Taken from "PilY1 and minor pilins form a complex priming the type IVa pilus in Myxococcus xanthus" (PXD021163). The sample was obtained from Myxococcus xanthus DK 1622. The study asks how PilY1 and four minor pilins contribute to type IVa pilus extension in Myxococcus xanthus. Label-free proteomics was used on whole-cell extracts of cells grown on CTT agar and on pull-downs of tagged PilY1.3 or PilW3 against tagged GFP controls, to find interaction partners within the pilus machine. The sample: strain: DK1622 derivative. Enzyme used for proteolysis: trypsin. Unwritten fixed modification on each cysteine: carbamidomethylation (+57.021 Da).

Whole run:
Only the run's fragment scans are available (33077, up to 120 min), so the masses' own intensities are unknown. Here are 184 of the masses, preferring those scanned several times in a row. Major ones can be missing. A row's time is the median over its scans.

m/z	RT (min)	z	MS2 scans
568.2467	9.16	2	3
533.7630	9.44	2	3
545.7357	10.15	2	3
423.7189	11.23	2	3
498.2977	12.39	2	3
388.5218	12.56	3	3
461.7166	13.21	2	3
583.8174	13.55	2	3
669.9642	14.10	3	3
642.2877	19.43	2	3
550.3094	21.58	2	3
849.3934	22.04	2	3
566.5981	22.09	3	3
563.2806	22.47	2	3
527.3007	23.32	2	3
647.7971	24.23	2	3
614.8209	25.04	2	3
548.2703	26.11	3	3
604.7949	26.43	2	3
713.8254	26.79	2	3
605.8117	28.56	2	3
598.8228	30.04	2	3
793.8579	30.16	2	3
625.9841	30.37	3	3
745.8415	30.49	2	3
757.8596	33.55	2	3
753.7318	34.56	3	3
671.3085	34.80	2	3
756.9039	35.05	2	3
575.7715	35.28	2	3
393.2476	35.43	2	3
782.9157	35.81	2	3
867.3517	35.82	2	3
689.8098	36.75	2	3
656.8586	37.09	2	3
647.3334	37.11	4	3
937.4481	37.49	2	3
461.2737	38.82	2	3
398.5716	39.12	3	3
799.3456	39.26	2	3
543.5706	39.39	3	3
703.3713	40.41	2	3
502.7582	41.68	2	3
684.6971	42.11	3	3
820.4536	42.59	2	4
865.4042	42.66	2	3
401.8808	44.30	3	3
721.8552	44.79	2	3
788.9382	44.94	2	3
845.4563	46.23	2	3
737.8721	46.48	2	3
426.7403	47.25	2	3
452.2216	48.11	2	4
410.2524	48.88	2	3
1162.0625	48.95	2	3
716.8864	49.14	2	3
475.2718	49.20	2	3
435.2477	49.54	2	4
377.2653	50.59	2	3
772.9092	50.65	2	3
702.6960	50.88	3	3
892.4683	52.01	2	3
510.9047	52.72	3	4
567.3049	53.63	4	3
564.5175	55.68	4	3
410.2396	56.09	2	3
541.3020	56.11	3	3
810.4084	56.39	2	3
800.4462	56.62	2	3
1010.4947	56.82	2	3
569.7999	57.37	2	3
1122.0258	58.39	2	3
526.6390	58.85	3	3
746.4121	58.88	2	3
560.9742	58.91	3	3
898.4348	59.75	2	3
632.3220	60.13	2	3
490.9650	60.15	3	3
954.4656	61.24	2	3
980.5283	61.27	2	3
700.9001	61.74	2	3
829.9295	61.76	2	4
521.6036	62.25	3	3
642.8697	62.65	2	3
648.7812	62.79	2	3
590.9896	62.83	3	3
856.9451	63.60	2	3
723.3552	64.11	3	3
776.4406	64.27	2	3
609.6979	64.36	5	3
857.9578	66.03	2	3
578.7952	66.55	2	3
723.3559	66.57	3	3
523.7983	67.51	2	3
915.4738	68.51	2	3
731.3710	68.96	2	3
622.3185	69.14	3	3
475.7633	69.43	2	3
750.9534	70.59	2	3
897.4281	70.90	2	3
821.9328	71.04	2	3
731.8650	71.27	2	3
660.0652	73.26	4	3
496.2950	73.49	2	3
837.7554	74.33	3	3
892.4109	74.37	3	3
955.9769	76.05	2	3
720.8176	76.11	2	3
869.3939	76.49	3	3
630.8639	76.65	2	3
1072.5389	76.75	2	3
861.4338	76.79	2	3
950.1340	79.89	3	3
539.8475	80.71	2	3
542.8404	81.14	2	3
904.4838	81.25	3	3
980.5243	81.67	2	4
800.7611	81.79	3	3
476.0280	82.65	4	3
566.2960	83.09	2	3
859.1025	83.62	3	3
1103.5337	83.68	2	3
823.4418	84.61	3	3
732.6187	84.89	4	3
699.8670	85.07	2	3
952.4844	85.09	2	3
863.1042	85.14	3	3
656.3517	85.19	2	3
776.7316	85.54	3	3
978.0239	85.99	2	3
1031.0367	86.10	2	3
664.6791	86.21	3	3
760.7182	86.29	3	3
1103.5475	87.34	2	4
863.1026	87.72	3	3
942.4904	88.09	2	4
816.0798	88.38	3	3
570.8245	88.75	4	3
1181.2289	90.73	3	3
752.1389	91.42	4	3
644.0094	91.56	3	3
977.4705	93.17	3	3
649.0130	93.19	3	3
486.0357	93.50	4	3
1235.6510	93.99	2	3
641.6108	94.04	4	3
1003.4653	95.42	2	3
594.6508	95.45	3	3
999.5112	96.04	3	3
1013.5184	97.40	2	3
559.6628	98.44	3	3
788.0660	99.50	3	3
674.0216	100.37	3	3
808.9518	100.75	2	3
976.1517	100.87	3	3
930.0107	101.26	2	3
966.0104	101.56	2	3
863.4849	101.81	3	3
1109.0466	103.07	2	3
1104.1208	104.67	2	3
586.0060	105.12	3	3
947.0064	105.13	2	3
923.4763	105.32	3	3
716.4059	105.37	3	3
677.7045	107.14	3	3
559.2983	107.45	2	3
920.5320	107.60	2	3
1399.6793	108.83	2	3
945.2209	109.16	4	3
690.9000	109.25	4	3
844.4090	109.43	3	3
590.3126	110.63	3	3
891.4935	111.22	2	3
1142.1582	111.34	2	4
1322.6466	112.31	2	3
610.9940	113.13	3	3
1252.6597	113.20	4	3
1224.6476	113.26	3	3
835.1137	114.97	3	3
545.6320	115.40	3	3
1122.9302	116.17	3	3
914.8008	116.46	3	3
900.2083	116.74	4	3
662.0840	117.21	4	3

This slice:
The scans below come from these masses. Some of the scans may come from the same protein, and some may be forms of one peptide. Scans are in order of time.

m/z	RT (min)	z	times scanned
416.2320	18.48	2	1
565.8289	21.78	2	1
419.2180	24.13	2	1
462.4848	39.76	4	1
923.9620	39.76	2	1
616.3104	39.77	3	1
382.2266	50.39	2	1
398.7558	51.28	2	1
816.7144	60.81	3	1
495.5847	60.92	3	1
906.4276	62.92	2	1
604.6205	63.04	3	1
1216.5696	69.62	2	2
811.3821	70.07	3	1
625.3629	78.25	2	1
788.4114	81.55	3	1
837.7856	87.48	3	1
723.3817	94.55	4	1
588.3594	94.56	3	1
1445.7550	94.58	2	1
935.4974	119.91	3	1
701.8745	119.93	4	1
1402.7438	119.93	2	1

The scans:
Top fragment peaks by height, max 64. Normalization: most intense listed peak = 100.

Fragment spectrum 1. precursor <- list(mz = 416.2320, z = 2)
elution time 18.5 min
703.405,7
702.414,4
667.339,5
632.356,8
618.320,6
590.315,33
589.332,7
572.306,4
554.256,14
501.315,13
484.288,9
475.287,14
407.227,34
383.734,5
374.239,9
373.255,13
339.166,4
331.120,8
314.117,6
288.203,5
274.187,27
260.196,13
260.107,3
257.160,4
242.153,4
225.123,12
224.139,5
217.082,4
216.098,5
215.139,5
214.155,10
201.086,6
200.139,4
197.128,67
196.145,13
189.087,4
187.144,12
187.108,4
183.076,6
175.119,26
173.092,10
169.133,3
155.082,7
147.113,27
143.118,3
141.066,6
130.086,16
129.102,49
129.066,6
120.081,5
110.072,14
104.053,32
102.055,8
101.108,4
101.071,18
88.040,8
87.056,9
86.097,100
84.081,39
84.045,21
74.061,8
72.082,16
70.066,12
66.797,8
What it could be: {"QLDTNLK": "99%"}
Fragment ions:
- 86.10: imm L/I
- 129.10: y1-H2O
- 84.08: imm K-NH3
- 407.23: p-H2O^2
- 590.32: y5
- 147.11: y1
- 84.05: imm Q-NH3
- 101.07: a1
- 130.09: y1-NH3
- 554.26: b5-H2O
- 475.29: y4
- 260.20: y2
- 225.12: b2-NH3
- 214.16: a2
- 87.06: imm N
- 374.24: y3
- 74.06: imm T
- 88.04: imm D
- 703.41: y6
- 224.14: b2-H2O
- 667.34: b6-H2O
- 572.31: y5-H2O
- 339.17: b3-H2O
- 242.15: b2
- 101.11: imm K

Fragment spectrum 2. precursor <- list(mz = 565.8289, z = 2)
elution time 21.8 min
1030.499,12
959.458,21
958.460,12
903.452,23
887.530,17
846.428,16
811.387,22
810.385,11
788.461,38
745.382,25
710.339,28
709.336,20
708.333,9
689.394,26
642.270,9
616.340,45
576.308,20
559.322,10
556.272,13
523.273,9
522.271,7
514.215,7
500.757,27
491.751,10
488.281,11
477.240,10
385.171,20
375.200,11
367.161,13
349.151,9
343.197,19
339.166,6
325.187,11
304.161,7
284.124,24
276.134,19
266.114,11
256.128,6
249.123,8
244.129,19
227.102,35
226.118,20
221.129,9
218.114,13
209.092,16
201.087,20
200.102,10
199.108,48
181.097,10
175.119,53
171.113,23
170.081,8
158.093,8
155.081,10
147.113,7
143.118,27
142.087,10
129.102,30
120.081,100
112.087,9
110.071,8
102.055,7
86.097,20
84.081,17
What it could be: {"DKVVLVTGGSR": "99%"}
Fragment ions:
- 175.12: y1
- 788.46: y8
- 227.10: b2-NH3
- 689.39: y7
- 226.12: b2-H2O
- 86.10: imm L/I
- 576.31: y6
- 244.13: b2
- 343.20: b3
- 84.08: imm K-NH3
- 887.53: y9
- 325.19: b3-H2O
- 477.24: y5
- 112.09: imm R-NH3
- 158.09: y1-NH3

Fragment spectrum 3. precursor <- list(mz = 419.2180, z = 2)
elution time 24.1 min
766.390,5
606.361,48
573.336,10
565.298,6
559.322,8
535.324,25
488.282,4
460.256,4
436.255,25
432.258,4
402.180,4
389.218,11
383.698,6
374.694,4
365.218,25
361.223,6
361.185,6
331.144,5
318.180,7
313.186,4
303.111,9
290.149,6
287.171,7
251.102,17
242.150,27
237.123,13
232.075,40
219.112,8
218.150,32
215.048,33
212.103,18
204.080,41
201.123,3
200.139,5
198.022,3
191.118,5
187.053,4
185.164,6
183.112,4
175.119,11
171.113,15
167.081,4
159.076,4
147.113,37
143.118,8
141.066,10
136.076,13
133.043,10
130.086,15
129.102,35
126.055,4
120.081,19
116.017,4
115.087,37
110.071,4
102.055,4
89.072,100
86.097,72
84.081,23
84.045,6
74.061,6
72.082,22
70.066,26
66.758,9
What it could be: {"ACAVAFAK": "99%"}
Fragment ions:
- 606.36: y6
- 204.08: a2
- 232.08: b2
- 147.11: y1
- 129.10: y1-H2O
- 218.15: y2
- 242.15: int. AVA
- 436.26: y4
- 535.32: y5
- 365.22: y3
- 84.08: imm K-NH3
- 72.08: imm V
- 120.08: imm F
- 130.09: y1-NH3
- 389.22: int. AVAF
- 133.04: imm C(cam)
- 303.11: b3
- 318.18: int. VAF
- 383.70: y7^2
- 290.15: int. AFA
- 331.14: int. CAV
- 200.14: y2-H2O
- 766.39: y7
- 402.18: b4
- 201.12: y2-NH3

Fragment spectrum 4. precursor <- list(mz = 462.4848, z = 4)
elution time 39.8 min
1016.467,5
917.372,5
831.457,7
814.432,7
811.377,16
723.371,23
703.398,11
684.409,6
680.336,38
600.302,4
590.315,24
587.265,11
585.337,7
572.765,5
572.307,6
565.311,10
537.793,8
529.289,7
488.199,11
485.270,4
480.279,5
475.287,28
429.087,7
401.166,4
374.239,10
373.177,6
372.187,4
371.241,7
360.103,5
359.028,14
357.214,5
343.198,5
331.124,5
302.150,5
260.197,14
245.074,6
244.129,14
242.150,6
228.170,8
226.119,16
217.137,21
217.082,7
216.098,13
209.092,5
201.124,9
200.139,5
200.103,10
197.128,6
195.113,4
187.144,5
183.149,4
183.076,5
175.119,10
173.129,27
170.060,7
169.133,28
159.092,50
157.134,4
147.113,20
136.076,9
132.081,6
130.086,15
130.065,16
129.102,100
Relative to scan 1, this peptide measures about 1015.46 Da heavier. The peaks in common include that scan's y1, y2, y3, y4, y5 and y6.
What it could be: {"VKDEDWDKQLDTNLK": "99%"}
Fragment ions:
- 129.10: y1-H2O
- 159.09: imm W
- 475.29: y4
- 590.32: y5
- 147.11: y1
- 130.09: y1-NH3
- 260.20: y2
- 703.40: y6
- 587.27: b5
- 488.20: int. KDED
- 374.24: y3
- 537.79: y9^2
- 228.17: b2
- 831.46: y7
- 814.43: y7-NH3
- 572.31: y5-H2O
- 343.20: b3
- 360.10: int. DED
- 357.21: y3-NH3
- 1016.47: b8
- 480.28: y8^2
- 331.12: int. DTN
- 572.77: b9^2
- 485.27: int. DKQL
- 372.19: int. DKQ

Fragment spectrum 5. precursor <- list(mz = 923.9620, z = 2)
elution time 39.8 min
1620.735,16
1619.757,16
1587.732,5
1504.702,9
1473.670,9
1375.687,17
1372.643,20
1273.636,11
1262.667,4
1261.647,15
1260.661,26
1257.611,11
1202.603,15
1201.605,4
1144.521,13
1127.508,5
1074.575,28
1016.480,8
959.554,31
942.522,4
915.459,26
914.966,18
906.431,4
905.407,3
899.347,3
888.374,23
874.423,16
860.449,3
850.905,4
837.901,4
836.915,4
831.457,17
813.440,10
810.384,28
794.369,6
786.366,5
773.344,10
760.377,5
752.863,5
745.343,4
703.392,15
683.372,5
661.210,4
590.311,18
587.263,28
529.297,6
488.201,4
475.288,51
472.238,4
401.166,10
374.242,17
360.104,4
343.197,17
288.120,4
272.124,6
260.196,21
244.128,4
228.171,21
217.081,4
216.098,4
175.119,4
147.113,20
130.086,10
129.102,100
The same neutral mass as scan 4, in a different charge state and at about the same time. Recurring here: that scan's b8, y1, y2, y3, y4, y5, y6 and y7.
What it could be: {"VKDEDWDKQLDTNLK": "99%"}
Fragment ions:
- 129.10: y1-H2O
- 475.29: y4
- 959.55: y8
- 1074.58: y9
- 587.26: b5
- 810.38: y13^2
- 1260.66: y10
- 915.46: p-NH3^2
- 888.37: b7
- 228.17: b2
- 260.20: y2
- 147.11: y1
- 1372.64: b11
- 590.31: y5
- 914.97: p-H2O^2
- 831.46: y7
- 343.20: b3
- 1375.69: y11
- 374.24: y3
- 874.42: y14^2
- 1619.76: y13
- 703.39: y6
- 1144.52: b9
- 1257.61: b10
- 773.34: b6
- 813.44: y7-H2O
- 130.09: y1-NH3
- 1473.67: b12
- 1504.70: y12
- 1016.48: b8
- 794.37: b13^2
- 1587.73: b13
- 752.86: y12^2
- 1127.51: b9-NH3
- 216.10: int. TN
- 472.24: b4
- 850.91: b14^2
- 360.10: int. DED
- 244.13: int. KD
- 488.20: int. KDED
- 217.08: int. DT
- 942.52: y8-NH3

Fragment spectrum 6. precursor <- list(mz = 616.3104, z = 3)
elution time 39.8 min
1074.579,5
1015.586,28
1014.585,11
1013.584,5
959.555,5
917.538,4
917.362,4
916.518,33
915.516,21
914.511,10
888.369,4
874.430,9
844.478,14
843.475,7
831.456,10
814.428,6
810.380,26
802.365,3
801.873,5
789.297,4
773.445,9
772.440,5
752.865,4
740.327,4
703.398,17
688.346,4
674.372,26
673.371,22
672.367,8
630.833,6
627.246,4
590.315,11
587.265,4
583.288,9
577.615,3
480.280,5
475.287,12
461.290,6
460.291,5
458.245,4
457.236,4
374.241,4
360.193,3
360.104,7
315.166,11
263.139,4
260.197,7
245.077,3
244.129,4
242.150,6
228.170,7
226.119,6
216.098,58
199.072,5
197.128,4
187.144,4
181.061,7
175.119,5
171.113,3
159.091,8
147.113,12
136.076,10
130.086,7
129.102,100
Same neutral mass as scan 5, in a different charge state and at about the same time. Shared peaks include that scan's y5, y6, y7, y8, y9, y12^2, y13^2 and y14^2.
What it could be: {"VKDEDWDKQLDTNLK": "99%"}
Fragment ions:
- 129.10: y1-H2O
- 810.38: y13^2
- 703.40: y6
- 475.29: y4
- 147.11: y1
- 590.32: y5
- 831.46: y7
- 583.29: y14^3
- 874.43: y14^2
- 159.09: imm W
- 130.09: y1-NH3
- 260.20: y2
- 360.10: int. DED
- 228.17: b2
- 814.43: y7-NH3
- 630.83: y10^2
- 1074.58: y9
- 480.28: y8^2
- 801.87: y13-NH3^2
- 959.56: y8
- 587.27: b5
- 752.87: y12^2
- 888.37: b7
- 374.24: y3
- 688.35: y11^2

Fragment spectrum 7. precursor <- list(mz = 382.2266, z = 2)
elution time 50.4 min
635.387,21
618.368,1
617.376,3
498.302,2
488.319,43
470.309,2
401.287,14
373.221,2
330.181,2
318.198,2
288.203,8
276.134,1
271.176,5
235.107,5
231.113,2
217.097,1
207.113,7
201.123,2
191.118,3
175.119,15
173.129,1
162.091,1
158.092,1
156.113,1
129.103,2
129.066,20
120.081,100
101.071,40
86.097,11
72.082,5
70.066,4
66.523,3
What it could be: {"GAFSLIR": "99%"}
Fragment ions:
- 120.08: imm F
- 488.32: y4
- 101.07: a2
- 635.39: y5
- 129.07: b2
- 175.12: y1
- 401.29: y3
- 86.10: imm L/I
- 288.20: y2
- 207.11: int. FS-CO
- 235.11: int. FS
- 271.18: y2-NH3
- 617.38: y5-H2O
- 201.12: int. SL
- 318.20: y5^2
- 470.31: y4-H2O
- 373.22: p-H2O^2
- 276.13: b3
- 158.09: y1-NH3
- 173.13: int. SL-CO
- 217.10: int. FS-H2O

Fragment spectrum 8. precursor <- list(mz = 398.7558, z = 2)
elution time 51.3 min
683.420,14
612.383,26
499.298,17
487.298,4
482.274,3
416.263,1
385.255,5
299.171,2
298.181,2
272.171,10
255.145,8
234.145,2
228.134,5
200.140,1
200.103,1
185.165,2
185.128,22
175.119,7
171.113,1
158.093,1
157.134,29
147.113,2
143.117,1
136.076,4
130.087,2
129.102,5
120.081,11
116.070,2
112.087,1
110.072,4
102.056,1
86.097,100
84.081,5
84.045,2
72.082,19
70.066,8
What it could be: {"LALNIPR": "99%"}
Fragment ions:
- 86.10: imm L/I
- 157.13: a2
- 612.38: y5
- 185.13: b2
- 499.30: y4
- 683.42: y6
- 272.17: y2
- 255.15: y2-NH3
- 70.07: imm P
- 175.12: y1
- 228.13: int. LN
- 385.26: y3
- 482.27: y4-NH3
- 299.17: int. ALN
- 298.18: y5-NH3^2
- 200.14: int. LN-CO
- 158.09: y1-NH3
- 112.09: imm R-NH3

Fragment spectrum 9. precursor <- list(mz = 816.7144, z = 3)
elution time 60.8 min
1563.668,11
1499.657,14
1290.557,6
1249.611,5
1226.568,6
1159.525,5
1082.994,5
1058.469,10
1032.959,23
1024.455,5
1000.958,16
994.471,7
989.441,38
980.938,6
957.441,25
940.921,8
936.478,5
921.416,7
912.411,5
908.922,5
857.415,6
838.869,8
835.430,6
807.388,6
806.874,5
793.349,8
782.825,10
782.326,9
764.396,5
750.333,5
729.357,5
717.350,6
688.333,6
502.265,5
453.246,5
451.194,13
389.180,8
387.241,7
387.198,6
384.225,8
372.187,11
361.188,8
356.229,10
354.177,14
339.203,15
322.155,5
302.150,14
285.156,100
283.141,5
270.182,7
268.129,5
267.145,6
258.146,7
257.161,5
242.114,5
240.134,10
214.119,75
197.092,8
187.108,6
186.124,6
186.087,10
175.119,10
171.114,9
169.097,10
What it could be: {"VNAVSPGFIGTDMTHQINDEM(+15.99)R": "99%"}
Fragment ions:
- 285.16: b3
- 214.12: b2
- 989.44: y17^2
- 957.44: y17-CH4SO^2
- 1032.96: y18^2
- 1000.96: y18-CH4SO^2
- 302.15: int. PGF
- 1499.66: y13-CH4SO
- 451.19: y3
- 1563.67: y13
- 372.19: int. NAVS
- 175.12: y1
- 1058.47: y8
- 240.13: int. AVS-H2O
- 186.09: int. NA
- 356.23: a4
- 782.83: y13^2 isotope
- 169.10: int. VS-H2O
- 782.33: y13^2
- 171.11: int. AV
- 197.09: b2-NH3
- 384.23: b4
- 389.18: int. SPGF
- 838.87: y14^2
- 940.92: y16^2
- 793.35: y6
- 921.42: y7
- 994.47: y8-CH4SO
- 258.15: int. AVS
- 187.11: int. VS
- 980.94: y17-NH3^2
- 857.42: y7-CH4SO
- 267.15: b3-H2O
- 387.20: y3-CH4SO
- 1290.56: y10
- 186.12: a2
- 257.16: a3
- 1159.53: y9
- 750.33: y13-CH4SO^2
- 322.16: y2
- 912.41: y15^2
- 729.36: y6-CH4SO
- 268.13: b3-NH3
- 453.25: b5-H2O
- 242.11: int. SPG
- 1024.46: y18-NH3^2
- 806.87: y14-CH4SO^2
- 908.92: y16-CH4SO^2

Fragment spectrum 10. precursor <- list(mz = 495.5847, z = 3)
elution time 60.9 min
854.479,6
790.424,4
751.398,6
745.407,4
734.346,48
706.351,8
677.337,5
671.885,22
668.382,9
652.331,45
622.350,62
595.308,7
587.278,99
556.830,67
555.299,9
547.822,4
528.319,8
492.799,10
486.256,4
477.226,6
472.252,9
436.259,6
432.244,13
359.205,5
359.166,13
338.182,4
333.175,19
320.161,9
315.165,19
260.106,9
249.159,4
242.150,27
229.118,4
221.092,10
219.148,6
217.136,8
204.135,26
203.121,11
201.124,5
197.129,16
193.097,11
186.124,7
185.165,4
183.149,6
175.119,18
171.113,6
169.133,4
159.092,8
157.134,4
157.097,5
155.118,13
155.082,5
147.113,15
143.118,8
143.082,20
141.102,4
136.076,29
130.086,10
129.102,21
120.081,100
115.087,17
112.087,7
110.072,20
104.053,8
What it could be: {"RSDLDFVGYVEGK": "99%"}
Fragment ions:
- 120.08: imm F
- 587.28: b5
- 734.35: b6
- 652.33: y6
- 136.08: imm Y
- 204.14: y2
- 129.10: y1-H2O
- 315.17: y3-H2O
- 333.18: y3
- 147.11: y1
- 432.24: y4
- 359.17: b3
- 193.10: int. GY-CO
- 130.09: y1-NH3
- 221.09: int. GY
- 320.16: int. VGY
- 472.25: b4
- 706.35: a6
- 186.12: y2-H2O
- 112.09: imm R-NH3
- 595.31: y5
- 751.40: y7
- 201.12: int. DL-CO
- 157.10: int. VG
- 229.12: int. DL

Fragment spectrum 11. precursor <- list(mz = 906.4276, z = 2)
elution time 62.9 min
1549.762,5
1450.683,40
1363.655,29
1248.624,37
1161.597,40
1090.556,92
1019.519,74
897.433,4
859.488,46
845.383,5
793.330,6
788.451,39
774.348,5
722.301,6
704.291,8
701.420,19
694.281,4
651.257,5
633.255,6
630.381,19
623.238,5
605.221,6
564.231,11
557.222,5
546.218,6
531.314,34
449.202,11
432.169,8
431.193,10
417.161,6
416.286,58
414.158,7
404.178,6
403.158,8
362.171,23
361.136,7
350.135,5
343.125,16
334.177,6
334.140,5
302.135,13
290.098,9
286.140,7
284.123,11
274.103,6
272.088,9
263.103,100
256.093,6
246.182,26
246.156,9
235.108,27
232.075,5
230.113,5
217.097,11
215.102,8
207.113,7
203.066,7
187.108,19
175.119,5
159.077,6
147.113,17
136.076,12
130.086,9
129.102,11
What it could be: {"FDVSDSAACASAVDGIVK": "99%"}
Fragment ions:
- 263.10: b2
- 1090.56: y11
- 1019.52: y10
- 416.29: y4
- 859.49: y9
- 1161.60: y12
- 1450.68: y15
- 788.45: y8
- 1248.62: y13
- 531.31: y5
- 1363.66: y14
- 235.11: a2
- 246.18: y2
- 362.17: b3
- 630.38: y6
- 187.11: int. VS
- 701.42: y7
- 147.11: y1
- 302.14: int. DVS
- 449.20: b4
- 129.10: y1-H2O
- 564.23: b5
- 284.12: int. DVS-H2O
- 431.19: b4-H2O
- 290.10: int. SDS
- 272.09: int. SDS-H2O
- 130.09: y1-NH3
- 215.10: int. DV
- 704.29: b7-H2O
- 361.14: int. SDSA
- 203.07: int. SD
- 286.14: int. AVD
- 256.09: int. DSA-H2O
- 722.30: b7
- 274.10: int. DSA
- 546.22: b5-H2O
- 417.16: int. DVSD
- 159.08: int. SA
- 334.18: a3
- 633.26: b6-H2O
- 793.33: b8
- 651.26: b6
- 230.11: int. SAA
- 1549.76: y16
- 232.08: int. AC

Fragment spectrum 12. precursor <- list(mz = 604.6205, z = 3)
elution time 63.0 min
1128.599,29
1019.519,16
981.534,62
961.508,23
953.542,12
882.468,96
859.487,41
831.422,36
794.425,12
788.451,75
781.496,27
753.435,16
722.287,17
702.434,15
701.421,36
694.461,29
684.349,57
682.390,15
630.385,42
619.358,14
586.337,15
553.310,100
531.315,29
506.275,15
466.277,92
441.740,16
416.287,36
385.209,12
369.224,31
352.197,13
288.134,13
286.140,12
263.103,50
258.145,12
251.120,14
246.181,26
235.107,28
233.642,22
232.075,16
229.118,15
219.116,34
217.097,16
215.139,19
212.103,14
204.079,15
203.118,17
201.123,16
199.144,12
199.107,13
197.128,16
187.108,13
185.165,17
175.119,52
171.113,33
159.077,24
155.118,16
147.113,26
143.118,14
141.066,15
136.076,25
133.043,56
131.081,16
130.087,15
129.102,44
The same neutral mass as scan 11, at another charge and at about the same time. Shared peaks include scan 11's y2, y4, y5, y6, y7, y8, y9 and y10.
What it could be: {"FDVSDSAACASAVDGIVK": "99%"}
Fragment ions:
- 788.45: y8
- 133.04: imm C(cam)
- 263.10: b2
- 129.10: y1-H2O
- 630.39: y6
- 859.49: y9
- 701.42: y7
- 416.29: y4
- 531.32: y5
- 235.11: a2
- 246.18: y2
- 147.11: y1
- 1019.52: y10
- 130.09: y1-NH3
- 258.15: int. SAV
- 385.21: int. VDGI
- 286.14: int. AVD
Likely also present: LSRPEVAEVFMSPPPR [z=3] - y1 175.12, b2 201.12, y3 369.22, y4 466.28, y5 553.31, b6 682.39, y6 684.35, y7 831.42, b8 882.47, b9 981.53, b10 1128.60

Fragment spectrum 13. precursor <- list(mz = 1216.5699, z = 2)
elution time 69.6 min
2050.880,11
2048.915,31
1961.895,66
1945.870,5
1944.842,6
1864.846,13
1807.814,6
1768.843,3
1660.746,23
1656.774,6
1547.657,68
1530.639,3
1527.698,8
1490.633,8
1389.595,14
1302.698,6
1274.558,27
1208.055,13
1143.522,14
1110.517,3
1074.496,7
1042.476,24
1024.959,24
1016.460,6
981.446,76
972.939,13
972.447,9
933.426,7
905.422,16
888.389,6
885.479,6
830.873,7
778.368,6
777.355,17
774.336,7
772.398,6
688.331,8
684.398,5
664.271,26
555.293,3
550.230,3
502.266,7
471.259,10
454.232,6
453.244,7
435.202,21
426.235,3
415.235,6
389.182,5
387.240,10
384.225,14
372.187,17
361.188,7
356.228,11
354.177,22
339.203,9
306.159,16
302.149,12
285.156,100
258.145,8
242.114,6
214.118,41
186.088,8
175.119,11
Compared with scan 9, the neutral mass is about 16.00 Da lighter. Shared peaks include that scan's b2, b3, b4 and y1. Shifted by that mass: scan 9's y2 to 306.16, y3 to 435.20, y6 to 777.36, y7 to 905.42, y8 to 1042.48.
What it could be: {"VNAVSPGFIGTDMTHQINDEMR": "99%"}
Fragment ions:
- 285.16: b3
- 981.45: y17^2
- 1547.66: y13
- 1961.90: y17
- 214.12: b2
- 2048.92: y18
- 1274.56: y10
- 664.27: y5
- 1042.48: y8
- 1024.96: y18^2
- 1660.75: y14
- 435.20: y3
- 777.36: y6
- 372.19: int. NAVS
- 905.42: y7
- 306.16: y2
- 384.23: b4
- 1389.60: y11
- 1143.52: y9
- 1864.85: y16
- 1208.06: p-NH3^2
- 972.94: y17-NH3^2
- 302.15: int. PGF
- 356.23: a4
- 175.12: y1
- 471.26: b5
- 972.45: y17-H2O^2
- 258.15: int. AVS
- 186.09: int. NA
- 1490.63: y12
- 453.24: b5-H2O
- 1074.50: y19^2
- 830.87: y14^2
- 774.34: y13^2
- 772.40: b8
- 885.48: b9
- 888.39: y7-NH3
- 454.23: b5-NH3
- 1016.46: y18-NH3^2
- 1807.81: y15
- 1944.84: y17-NH3
- 242.11: int. SPG
- 415.24: int. PGFI
- 389.18: int. SPGF
- 550.23: y4
- 1530.64: y13-NH3

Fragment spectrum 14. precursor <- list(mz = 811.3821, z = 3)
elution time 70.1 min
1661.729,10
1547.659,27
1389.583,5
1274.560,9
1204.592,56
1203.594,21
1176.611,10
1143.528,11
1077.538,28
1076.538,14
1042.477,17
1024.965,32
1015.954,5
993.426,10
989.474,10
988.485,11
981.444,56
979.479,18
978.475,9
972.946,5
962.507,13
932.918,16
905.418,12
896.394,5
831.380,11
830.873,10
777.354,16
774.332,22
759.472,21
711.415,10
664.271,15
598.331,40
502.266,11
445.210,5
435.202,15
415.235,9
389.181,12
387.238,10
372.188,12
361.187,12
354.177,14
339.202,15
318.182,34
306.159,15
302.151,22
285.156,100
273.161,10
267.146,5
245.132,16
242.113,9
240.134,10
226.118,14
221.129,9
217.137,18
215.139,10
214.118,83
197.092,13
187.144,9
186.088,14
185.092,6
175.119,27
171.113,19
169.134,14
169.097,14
The same neutral mass as scan 13, at another charge and at about the same time. The peaks in common include that scan's y9, y10, y11, y13, y13^2, y14^2, y17^2 and y18^2.
What it could be: {"VNAVSPGFIGTDMTHQINDEMR": "99%"}
Fragment ions:
- 285.16: b3
- 214.12: b2
- 981.44: y17^2
- 318.18: int. GFI
- 1024.97: y18^2
- 1547.66: y13
- 175.12: y1
- 302.15: int. PGF
- 774.33: y13^2
- 171.11: int. AV
- 1042.48: y8
- 932.92: y16^2
- 777.35: y6
- 306.16: y2
- 664.27: y5
- 435.20: y3
- 186.09: int. NA
- 197.09: b2-NH3
- 372.19: int. NAVS
- 905.42: y7
- 389.18: y6^2
- 831.38: y14^2 isotope
- 1143.53: y9
- 830.87: y14^2
- 242.11: int. SPG
- 1274.56: y10
- 415.24: int. PGFI
- 185.09: int. SP
- 1389.58: y11
- 267.15: b3-H2O
- 1015.95: y18-H2O^2

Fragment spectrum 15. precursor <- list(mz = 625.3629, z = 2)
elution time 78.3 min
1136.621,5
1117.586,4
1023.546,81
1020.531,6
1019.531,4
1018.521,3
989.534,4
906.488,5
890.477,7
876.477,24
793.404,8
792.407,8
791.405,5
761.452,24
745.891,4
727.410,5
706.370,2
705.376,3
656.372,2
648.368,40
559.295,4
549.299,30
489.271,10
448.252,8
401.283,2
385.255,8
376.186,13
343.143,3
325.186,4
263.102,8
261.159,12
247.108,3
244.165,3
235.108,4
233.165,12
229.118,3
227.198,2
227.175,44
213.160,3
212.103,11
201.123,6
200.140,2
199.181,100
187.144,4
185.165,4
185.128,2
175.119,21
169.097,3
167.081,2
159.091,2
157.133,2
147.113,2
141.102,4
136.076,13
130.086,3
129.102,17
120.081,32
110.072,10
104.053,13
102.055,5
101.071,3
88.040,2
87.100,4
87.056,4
What it could be: {"IIFDIVTSSVR": "99%"}
Fragment ions:
- 199.18: a2
- 1023.55: y9
- 227.18: b2
- 648.37: y6
- 120.08: imm F
- 549.30: y5
- 876.48: y8
- 761.45: y7
- 175.12: y1
- 376.19: int. IFD
- 261.16: int. IF
- 233.17: int. IF-CO
- 489.27: b4
- 448.25: y4
- 263.10: int. FD
- 201.12: int. VT
- 1136.62: y10
- 185.17: int. IV-CO
- 235.11: int. FD-CO
- 213.16: int. IV
- 229.12: int. DI
- 88.04: imm D

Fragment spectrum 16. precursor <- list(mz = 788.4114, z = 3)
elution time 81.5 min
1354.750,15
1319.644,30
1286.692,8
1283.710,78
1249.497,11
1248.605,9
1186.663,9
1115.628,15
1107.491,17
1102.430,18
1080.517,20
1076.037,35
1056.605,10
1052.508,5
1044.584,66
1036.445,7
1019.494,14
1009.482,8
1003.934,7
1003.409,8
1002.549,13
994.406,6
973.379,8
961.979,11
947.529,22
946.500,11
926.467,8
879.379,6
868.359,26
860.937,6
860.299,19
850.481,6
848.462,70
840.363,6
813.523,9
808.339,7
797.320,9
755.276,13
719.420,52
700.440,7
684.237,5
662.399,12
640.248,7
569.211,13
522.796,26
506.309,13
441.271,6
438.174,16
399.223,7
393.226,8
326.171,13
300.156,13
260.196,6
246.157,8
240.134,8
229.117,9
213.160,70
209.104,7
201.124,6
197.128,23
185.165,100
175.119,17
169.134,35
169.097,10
What it could be: {"LVLDAMGGDHAPAAPVEGGVLFAR": "99%"}
Fragment ions:
- 185.17: a2
- 1283.71: y13
- 213.16: b2
- 848.46: y8
- 1044.58: y10
- 719.42: y7
- 169.13: int. PV-CO
- 1076.04: y22^2
- 1319.64: b14
- 522.80: y10^2
- 197.13: int. PV
- 947.53: y9
- 1080.52: b11
- 175.12: y1
- 1354.75: y14
- 1115.63: y11
- 1019.49: y21^2
- 300.16: int. LDA
- 326.17: int. PVE
- 506.31: y4
- 662.40: y6
- 961.98: y20^2
- 169.10: int. AP
- 229.12: int. LD
- 1248.61: b13
- 1186.66: y12
- 1009.48: b10
- 240.13: int. APA
- 926.47: y19^2
- 393.23: y3
- 246.16: y2
- 209.10: int. HA
- 399.22: int. VLDA
- 860.94: y18^2
- 441.27: b4
- 201.12: int. LD-CO

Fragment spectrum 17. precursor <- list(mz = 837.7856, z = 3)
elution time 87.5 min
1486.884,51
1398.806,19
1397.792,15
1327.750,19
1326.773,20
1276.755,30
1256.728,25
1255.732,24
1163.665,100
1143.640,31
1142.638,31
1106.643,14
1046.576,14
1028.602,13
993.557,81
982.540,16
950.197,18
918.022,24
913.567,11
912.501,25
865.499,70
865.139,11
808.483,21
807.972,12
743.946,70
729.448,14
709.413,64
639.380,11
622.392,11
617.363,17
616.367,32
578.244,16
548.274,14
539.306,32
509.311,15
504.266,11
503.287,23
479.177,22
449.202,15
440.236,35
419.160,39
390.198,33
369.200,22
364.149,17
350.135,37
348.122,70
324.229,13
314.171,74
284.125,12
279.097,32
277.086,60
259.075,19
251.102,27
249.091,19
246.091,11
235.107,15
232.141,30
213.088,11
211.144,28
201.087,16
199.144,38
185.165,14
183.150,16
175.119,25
What it could be: {"VVDYAEYGGAPLLGIQGVGIVAHGR": "99%"}
Fragment ions:
- 1163.67: y12
- 993.56: y10
- 314.17: b3
- 743.95: y15^2
- 865.50: y9
- 709.41: y7
- 1486.88: y15
- 199.14: b2
- 350.14: int. DYA
- 440.24: y4
- 279.10: int. DY
- 539.31: y5
- 232.14: y2
- 1276.76: y13
- 211.14: int. PL
- 251.10: int. DY-CO
- 175.12: y1
- 918.02: y19^2
- 369.20: y3
- 479.18: int. DYAE
- 808.48: y8
- 364.15: int. YAE
- 201.09: int. AE
- 982.54: y20^2
- 183.15: int. PL-CO
- 449.20: int. VDYA
- 235.11: int. YA
- 548.27: b5
- 1106.64: y11
- 324.23: int. PLL
- 807.97: y17^2
- 622.39: int. PLLGIQ

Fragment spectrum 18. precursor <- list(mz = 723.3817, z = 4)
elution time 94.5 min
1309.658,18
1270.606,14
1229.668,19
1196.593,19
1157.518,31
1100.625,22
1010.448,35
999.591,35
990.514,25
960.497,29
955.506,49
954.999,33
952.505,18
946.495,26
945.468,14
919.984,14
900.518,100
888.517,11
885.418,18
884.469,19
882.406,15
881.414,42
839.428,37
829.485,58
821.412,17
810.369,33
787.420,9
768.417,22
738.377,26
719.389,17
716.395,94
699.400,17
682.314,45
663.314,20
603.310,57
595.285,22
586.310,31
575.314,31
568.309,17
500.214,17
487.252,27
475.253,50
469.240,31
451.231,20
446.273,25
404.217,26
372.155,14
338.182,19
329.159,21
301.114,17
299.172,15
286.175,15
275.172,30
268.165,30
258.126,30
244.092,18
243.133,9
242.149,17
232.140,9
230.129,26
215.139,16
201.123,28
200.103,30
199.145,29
What it could be: {"AGASTVVISYAGNEAAAQETVALLQAEGAK": "90%"}
Fragment ions:
- 900.52: y9
- 716.40: y7
- 829.49: y8
- 603.31: y6
- 475.25: y5
- 999.59: y10
- 469.24: b6-H2O
- 586.31: b7
- 275.17: y3
- 200.10: b3
- 201.12: y2-NH3
- 487.25: b6
- 404.22: y4
- 1100.63: y11
- 768.42: b9-H2O
- 1229.67: y12
- 244.09: int. NE
- 242.15: int. LQ
- 699.40: b8
- 301.11: int. GNE
- 568.31: b7-H2O
- 372.16: int. AGNE
Likely also present: VVSLPSWELFEAQSQEYR [z=3] - b2 199.15, b3 286.18, y2 338.18, y4 595.29, y5 682.31, y7 881.41, y9 1157.52, y10 1270.61

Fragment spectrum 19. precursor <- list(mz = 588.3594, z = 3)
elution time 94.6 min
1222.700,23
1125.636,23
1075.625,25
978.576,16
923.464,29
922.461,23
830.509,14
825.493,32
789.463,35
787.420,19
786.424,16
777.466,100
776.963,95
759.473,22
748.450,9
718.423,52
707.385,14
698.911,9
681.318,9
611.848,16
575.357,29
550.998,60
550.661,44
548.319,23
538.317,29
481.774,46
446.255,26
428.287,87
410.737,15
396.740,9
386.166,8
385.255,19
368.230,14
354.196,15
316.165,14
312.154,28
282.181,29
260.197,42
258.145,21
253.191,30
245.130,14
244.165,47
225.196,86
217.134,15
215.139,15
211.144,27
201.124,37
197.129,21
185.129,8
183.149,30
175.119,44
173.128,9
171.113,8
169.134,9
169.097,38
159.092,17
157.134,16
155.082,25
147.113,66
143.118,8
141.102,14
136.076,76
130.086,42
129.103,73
What it could be: {"LPGVERPAIAALFPALK": "99%"}
Fragment ions:
- 777.47: y15^2 isotope
- 776.96: y15^2
- 428.29: y4
- 129.10: y1-H2O
- 147.11: y1
- 551.00: y16^3 isotope
- 550.66: y16^3
- 260.20: y2
- 130.09: y1-NH3
- 825.49: y16^2
- 183.15: a2
- 575.36: y5
- 282.18: int. PAI
- 538.32: b11^2
- 211.14: b2
- 1075.63: b11
- 759.47: y7
- 410.74: b8^2
- 830.51: y8
- 316.17: int. FPA
- 748.45: y14^2
Likely also present: ELADAQAYLAGLYPLR [z=3] - y1 175.12, y3 385.26, y4 548.32, y6 718.42, y7 789.46

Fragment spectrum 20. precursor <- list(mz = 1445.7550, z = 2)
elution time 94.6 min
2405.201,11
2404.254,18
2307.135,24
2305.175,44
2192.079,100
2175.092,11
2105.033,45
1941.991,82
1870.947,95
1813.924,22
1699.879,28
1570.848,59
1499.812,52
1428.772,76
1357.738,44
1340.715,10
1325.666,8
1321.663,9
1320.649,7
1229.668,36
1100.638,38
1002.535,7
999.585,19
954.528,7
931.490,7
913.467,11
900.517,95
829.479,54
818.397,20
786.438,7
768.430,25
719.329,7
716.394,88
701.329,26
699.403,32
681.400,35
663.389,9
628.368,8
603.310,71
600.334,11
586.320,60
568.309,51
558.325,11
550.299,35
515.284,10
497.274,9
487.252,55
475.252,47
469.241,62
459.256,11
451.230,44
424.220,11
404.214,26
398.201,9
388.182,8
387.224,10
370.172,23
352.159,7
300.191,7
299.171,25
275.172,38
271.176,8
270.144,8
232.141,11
Same neutral mass as scan 18, in a different charge state and at about the same time. The peaks in common include scan 18's y5, y6, y7, y8, y9, y10, y11 and y12.
What it could be: {"AGASTVVISYAGNEAAAQETVALLQAEGAK": "90%"}
Fragment ions:
- 2192.08: y22
- 1870.95: y19
- 900.52: y9
- 716.39: y7
- 1941.99: y20
- 1428.77: y14
- 603.31: y6
- 469.24: b6-H2O
- 586.32: b7
- 1570.85: y16
- 487.25: b6
- 829.48: y8
- 1499.81: y15
- 568.31: b7-H2O
- 475.25: y5
- 2105.03: y21
- 1357.74: y13
- 2305.18: y23
- 275.17: y3
- 1100.64: y11
- 1229.67: y12
- 681.40: b8-H2O
- 699.40: b8
- 1699.88: y17
- 404.21: y4
- 768.43: b9-H2O
- 370.17: b5-H2O
- 1813.92: y18
- 999.59: y10
- 2404.25: y24
- 558.33: a7
- 459.26: a6
- 2175.09: b23
- 387.22: int. STVV
- 1340.72: y13-NH3
- 1321.66: b14 isotope
- 388.18: b5
- 300.19: int. TVV
- 1002.54: b11-H2O
- 786.44: b9
- 1320.65: b14
- 931.49: b10-H2O

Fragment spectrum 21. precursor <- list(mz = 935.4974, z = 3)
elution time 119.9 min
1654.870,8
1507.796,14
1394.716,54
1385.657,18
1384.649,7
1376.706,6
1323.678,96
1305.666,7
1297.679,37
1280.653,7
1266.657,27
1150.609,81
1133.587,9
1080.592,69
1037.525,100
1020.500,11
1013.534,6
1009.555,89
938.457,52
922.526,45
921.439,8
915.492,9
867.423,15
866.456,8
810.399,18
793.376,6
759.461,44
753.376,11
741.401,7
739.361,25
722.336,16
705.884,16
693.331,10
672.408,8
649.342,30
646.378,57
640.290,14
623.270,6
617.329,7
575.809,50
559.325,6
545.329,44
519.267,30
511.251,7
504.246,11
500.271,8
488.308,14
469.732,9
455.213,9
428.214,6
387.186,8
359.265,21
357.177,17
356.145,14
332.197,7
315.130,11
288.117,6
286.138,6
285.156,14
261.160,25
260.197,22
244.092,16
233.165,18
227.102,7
What it could be: {"LGNPEEVAGAVLFLAGDAASYITGEVLK": "99%"}
Fragment ions:
- 1037.53: b11
- 1323.68: y13
- 1009.56: y9
- 1150.61: b12
- 1080.59: y10
- 646.38: y6
- 1394.72: y14
- 938.46: b10
- 922.53: y8
- 759.46: y7
- 545.33: y5
- 1297.68: b13
- 1266.66: y12
- 739.36: b7
- 261.16: int. LF
- 260.20: y2
- 359.27: y3
- 810.40: b8
- 233.17: int. LF-CO
- 357.18: int. EVAG
- 722.34: b7-NH3
- 244.09: int. AGD
- 867.42: b9
- 356.15: int. PEE
- 640.29: b6
- 1507.80: y15
- 285.16: b3
- 488.31: y4
- 1020.50: b11-NH3
- 315.13: int. AGDA
- 1133.59: b12-NH3
- 455.21: int. PEEV
- 1654.87: y16
- 921.44: b10-NH3
- 387.19: int. TGEV
- 1305.67: y13-H2O
- 227.10: int. PE
- 511.25: b5
- 332.20: int. FLA
- 1280.65: b13-NH3
- 623.27: b6-NH3
- 288.12: int. TGE
- 793.38: b8-NH3
- 286.14: int. GEV
- 1376.71: y14-H2O

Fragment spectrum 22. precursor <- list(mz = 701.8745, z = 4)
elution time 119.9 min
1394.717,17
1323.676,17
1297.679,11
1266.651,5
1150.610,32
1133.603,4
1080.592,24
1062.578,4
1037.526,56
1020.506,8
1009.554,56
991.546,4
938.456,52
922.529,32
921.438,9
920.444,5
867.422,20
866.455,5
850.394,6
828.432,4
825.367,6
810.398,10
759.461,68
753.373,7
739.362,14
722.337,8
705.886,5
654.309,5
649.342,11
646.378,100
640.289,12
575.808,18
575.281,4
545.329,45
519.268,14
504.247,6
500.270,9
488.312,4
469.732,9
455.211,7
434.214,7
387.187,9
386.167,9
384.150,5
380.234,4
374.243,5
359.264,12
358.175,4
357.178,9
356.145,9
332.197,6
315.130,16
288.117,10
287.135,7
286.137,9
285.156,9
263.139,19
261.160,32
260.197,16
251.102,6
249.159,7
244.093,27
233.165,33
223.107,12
Same neutral mass as scan 21, at another charge and at about the same time. Recurring here: that scan's y6, y7, y8, y9, y10, y12, y13 and y14.
What it could be: {"LGNPEEVAGAVLFLAGDAASYITGEVLK": "99%"}
Fragment ions:
- 646.38: y6
- 759.46: y7
- 1037.53: b11
- 1009.55: y9
- 938.46: b10
- 545.33: y5
- 233.17: int. LF-CO
- 261.16: int. LF
- 922.53: y8
- 1150.61: b12
- 244.09: int. AGD
- 1080.59: y10
- 867.42: b9
- 1323.68: y13
- 1394.72: y14
- 315.13: int. AGDA
- 260.20: y2
- 739.36: b7
- 223.11: int. SY-CO
- 640.29: b6
- 359.26: y3
- 1297.68: b13
- 288.12: int. TGE
- 810.40: b8
- 356.15: int. PEE
- 285.16: b3
- 921.44: b10-NH3
- 357.18: int. EVAG
- 387.19: int. TGEV
- 286.14: int. GEV
- 1020.51: b11-NH3
- 722.34: b7-NH3
- 455.21: int. PEEV
- 251.10: int. SY
- 332.20: int. FLA
- 850.39: b9-NH3
- 374.24: int. LFL
- 1266.65: y12
- 920.44: b10-H2O
- 991.55: y9-H2O
- 1062.58: y10-H2O
- 488.31: y4
- 380.23: y7^2

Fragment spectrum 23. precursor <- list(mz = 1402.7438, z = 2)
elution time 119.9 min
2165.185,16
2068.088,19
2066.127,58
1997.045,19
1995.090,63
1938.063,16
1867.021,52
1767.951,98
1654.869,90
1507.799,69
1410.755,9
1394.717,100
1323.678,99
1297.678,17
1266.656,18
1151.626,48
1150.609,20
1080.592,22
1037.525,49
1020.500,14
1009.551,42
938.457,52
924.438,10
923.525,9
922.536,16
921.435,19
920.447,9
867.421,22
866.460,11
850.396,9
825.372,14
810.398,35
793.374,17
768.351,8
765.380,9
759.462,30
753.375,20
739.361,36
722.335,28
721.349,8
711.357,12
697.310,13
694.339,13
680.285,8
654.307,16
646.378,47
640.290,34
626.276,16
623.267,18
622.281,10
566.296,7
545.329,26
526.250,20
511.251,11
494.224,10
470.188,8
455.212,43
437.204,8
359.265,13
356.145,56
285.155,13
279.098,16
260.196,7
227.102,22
Same neutral mass as scan 21, in a different charge state and at about the same time. Recurring here: scan 21's y7, y9, y10, y12, y13, y14, y15 and y16.
What it could be: {"LGNPEEVAGAVLFLAGDAASYITGEVLK": "99%"}
Fragment ions:
- 1394.72: y14
- 1323.68: y13
- 1767.95: y17
- 1654.87: y16
- 1507.80: y15
- 1995.09: y20
- 2066.13: y21
- 356.15: int. PEE
- 1867.02: y18
- 938.46: b10
- 1037.53: b11
- 1151.63: y11
- 646.38: y6
- 455.21: int. PEEV
- 1009.55: y9
- 739.36: b7
- 810.40: b8
- 640.29: b6
- 759.46: y7
- 722.34: b7-NH3
- 545.33: y5
- 1080.59: y10
- 227.10: int. PE
- 867.42: b9
- 526.25: int. PEEVA
- 1150.61: b12
- 921.44: b10-NH3
- 1266.66: y12
- 623.27: b6-NH3
- 1297.68: b13
- 793.37: b8-NH3
- 1938.06: y19
- 2165.19: y22
- 1020.50: b11-NH3
- 285.16: b3
- 359.27: y3
- 511.25: b5
- 622.28: b6-H2O
- 494.22: b5-NH3
- 850.40: b9-NH3
- 920.45: b10-H2O
- 1410.76: b14
- 721.35: b7-H2O
- 470.19: int. NPEE
- 260.20: y2

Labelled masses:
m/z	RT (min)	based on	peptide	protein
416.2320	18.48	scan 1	QLDTNLK	fabG
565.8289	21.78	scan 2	DKVVLVTGGSR	fabG
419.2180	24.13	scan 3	ACAVAFAK	fabG
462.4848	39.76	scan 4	VKDEDWDKQLDTNLK	fabG
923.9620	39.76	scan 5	VKDEDWDKQLDTNLK	fabG
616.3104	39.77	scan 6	VKDEDWDKQLDTNLK	fabG
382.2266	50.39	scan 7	GAFSLIR	fabG
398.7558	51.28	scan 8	LALNIPR	Acyl carrier protein (Q1D5E4)
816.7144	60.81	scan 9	VNAVSPGFIGTDMTHQINDEM(+15.99)R	fabG
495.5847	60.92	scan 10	RSDLDFVGYVEGK	plsX
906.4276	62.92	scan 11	FDVSDSAACASAVDGIVK	fabG
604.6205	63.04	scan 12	FDVSDSAACASAVDGIVK	fabG
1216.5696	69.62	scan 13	VNAVSPGFIGTDMTHQINDEMR	fabG
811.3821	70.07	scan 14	VNAVSPGFIGTDMTHQINDEMR	fabG
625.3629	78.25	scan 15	IIFDIVTSSVR	Acyl carrier protein (Q1D5E4)
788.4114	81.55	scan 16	LVLDAMGGDHAPAAPVEGGVLFAR	plsX
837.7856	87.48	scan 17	VVDYAEYGGAPLLGIQGVGIVAHGR	plsX
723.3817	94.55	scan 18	AGASTVVISYAGNEAAAQETVALLQAEGAK	fabG
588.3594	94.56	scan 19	LPGVERPAIAALFPALK	plsX
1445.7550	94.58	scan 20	AGASTVVISYAGNEAAAQETVALLQAEGAK	fabG
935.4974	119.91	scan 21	LGNPEEVAGAVLFLAGDAASYITGEVLK	fabG
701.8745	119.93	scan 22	LGNPEEVAGAVLFLAGDAASYITGEVLK	fabG
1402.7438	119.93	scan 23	LGNPEEVAGAVLFLAGDAASYITGEVLK	fabG

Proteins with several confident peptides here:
- Scans 1, 2, 3, 4, 5, 6, 7, 9, 11, 12, 13, 14, 18, 20, 21, 22 and 23: 9 peptides of 3-oxoacyl-[acyl-carrier-protein] reductase (fabG, Q1D341). These scans cover residues 6-16, 21-58, 64-81, 104-125, 182-203 and 215-242 of its 249 residues.
- Scans 8 and 15: 2 peptides of Acyl carrier protein (MXAN_3949, Q1D5E4). These scans cover residues 5-15 and 53-59 of its 79 residues.
- Scans 10, 16, 17 and 19: 4 peptides of Phosphate acyltransferase (plsX, Q1D339). These scans cover residues 3-26, 117-133, 201-213 and 277-301 of its 353 residues.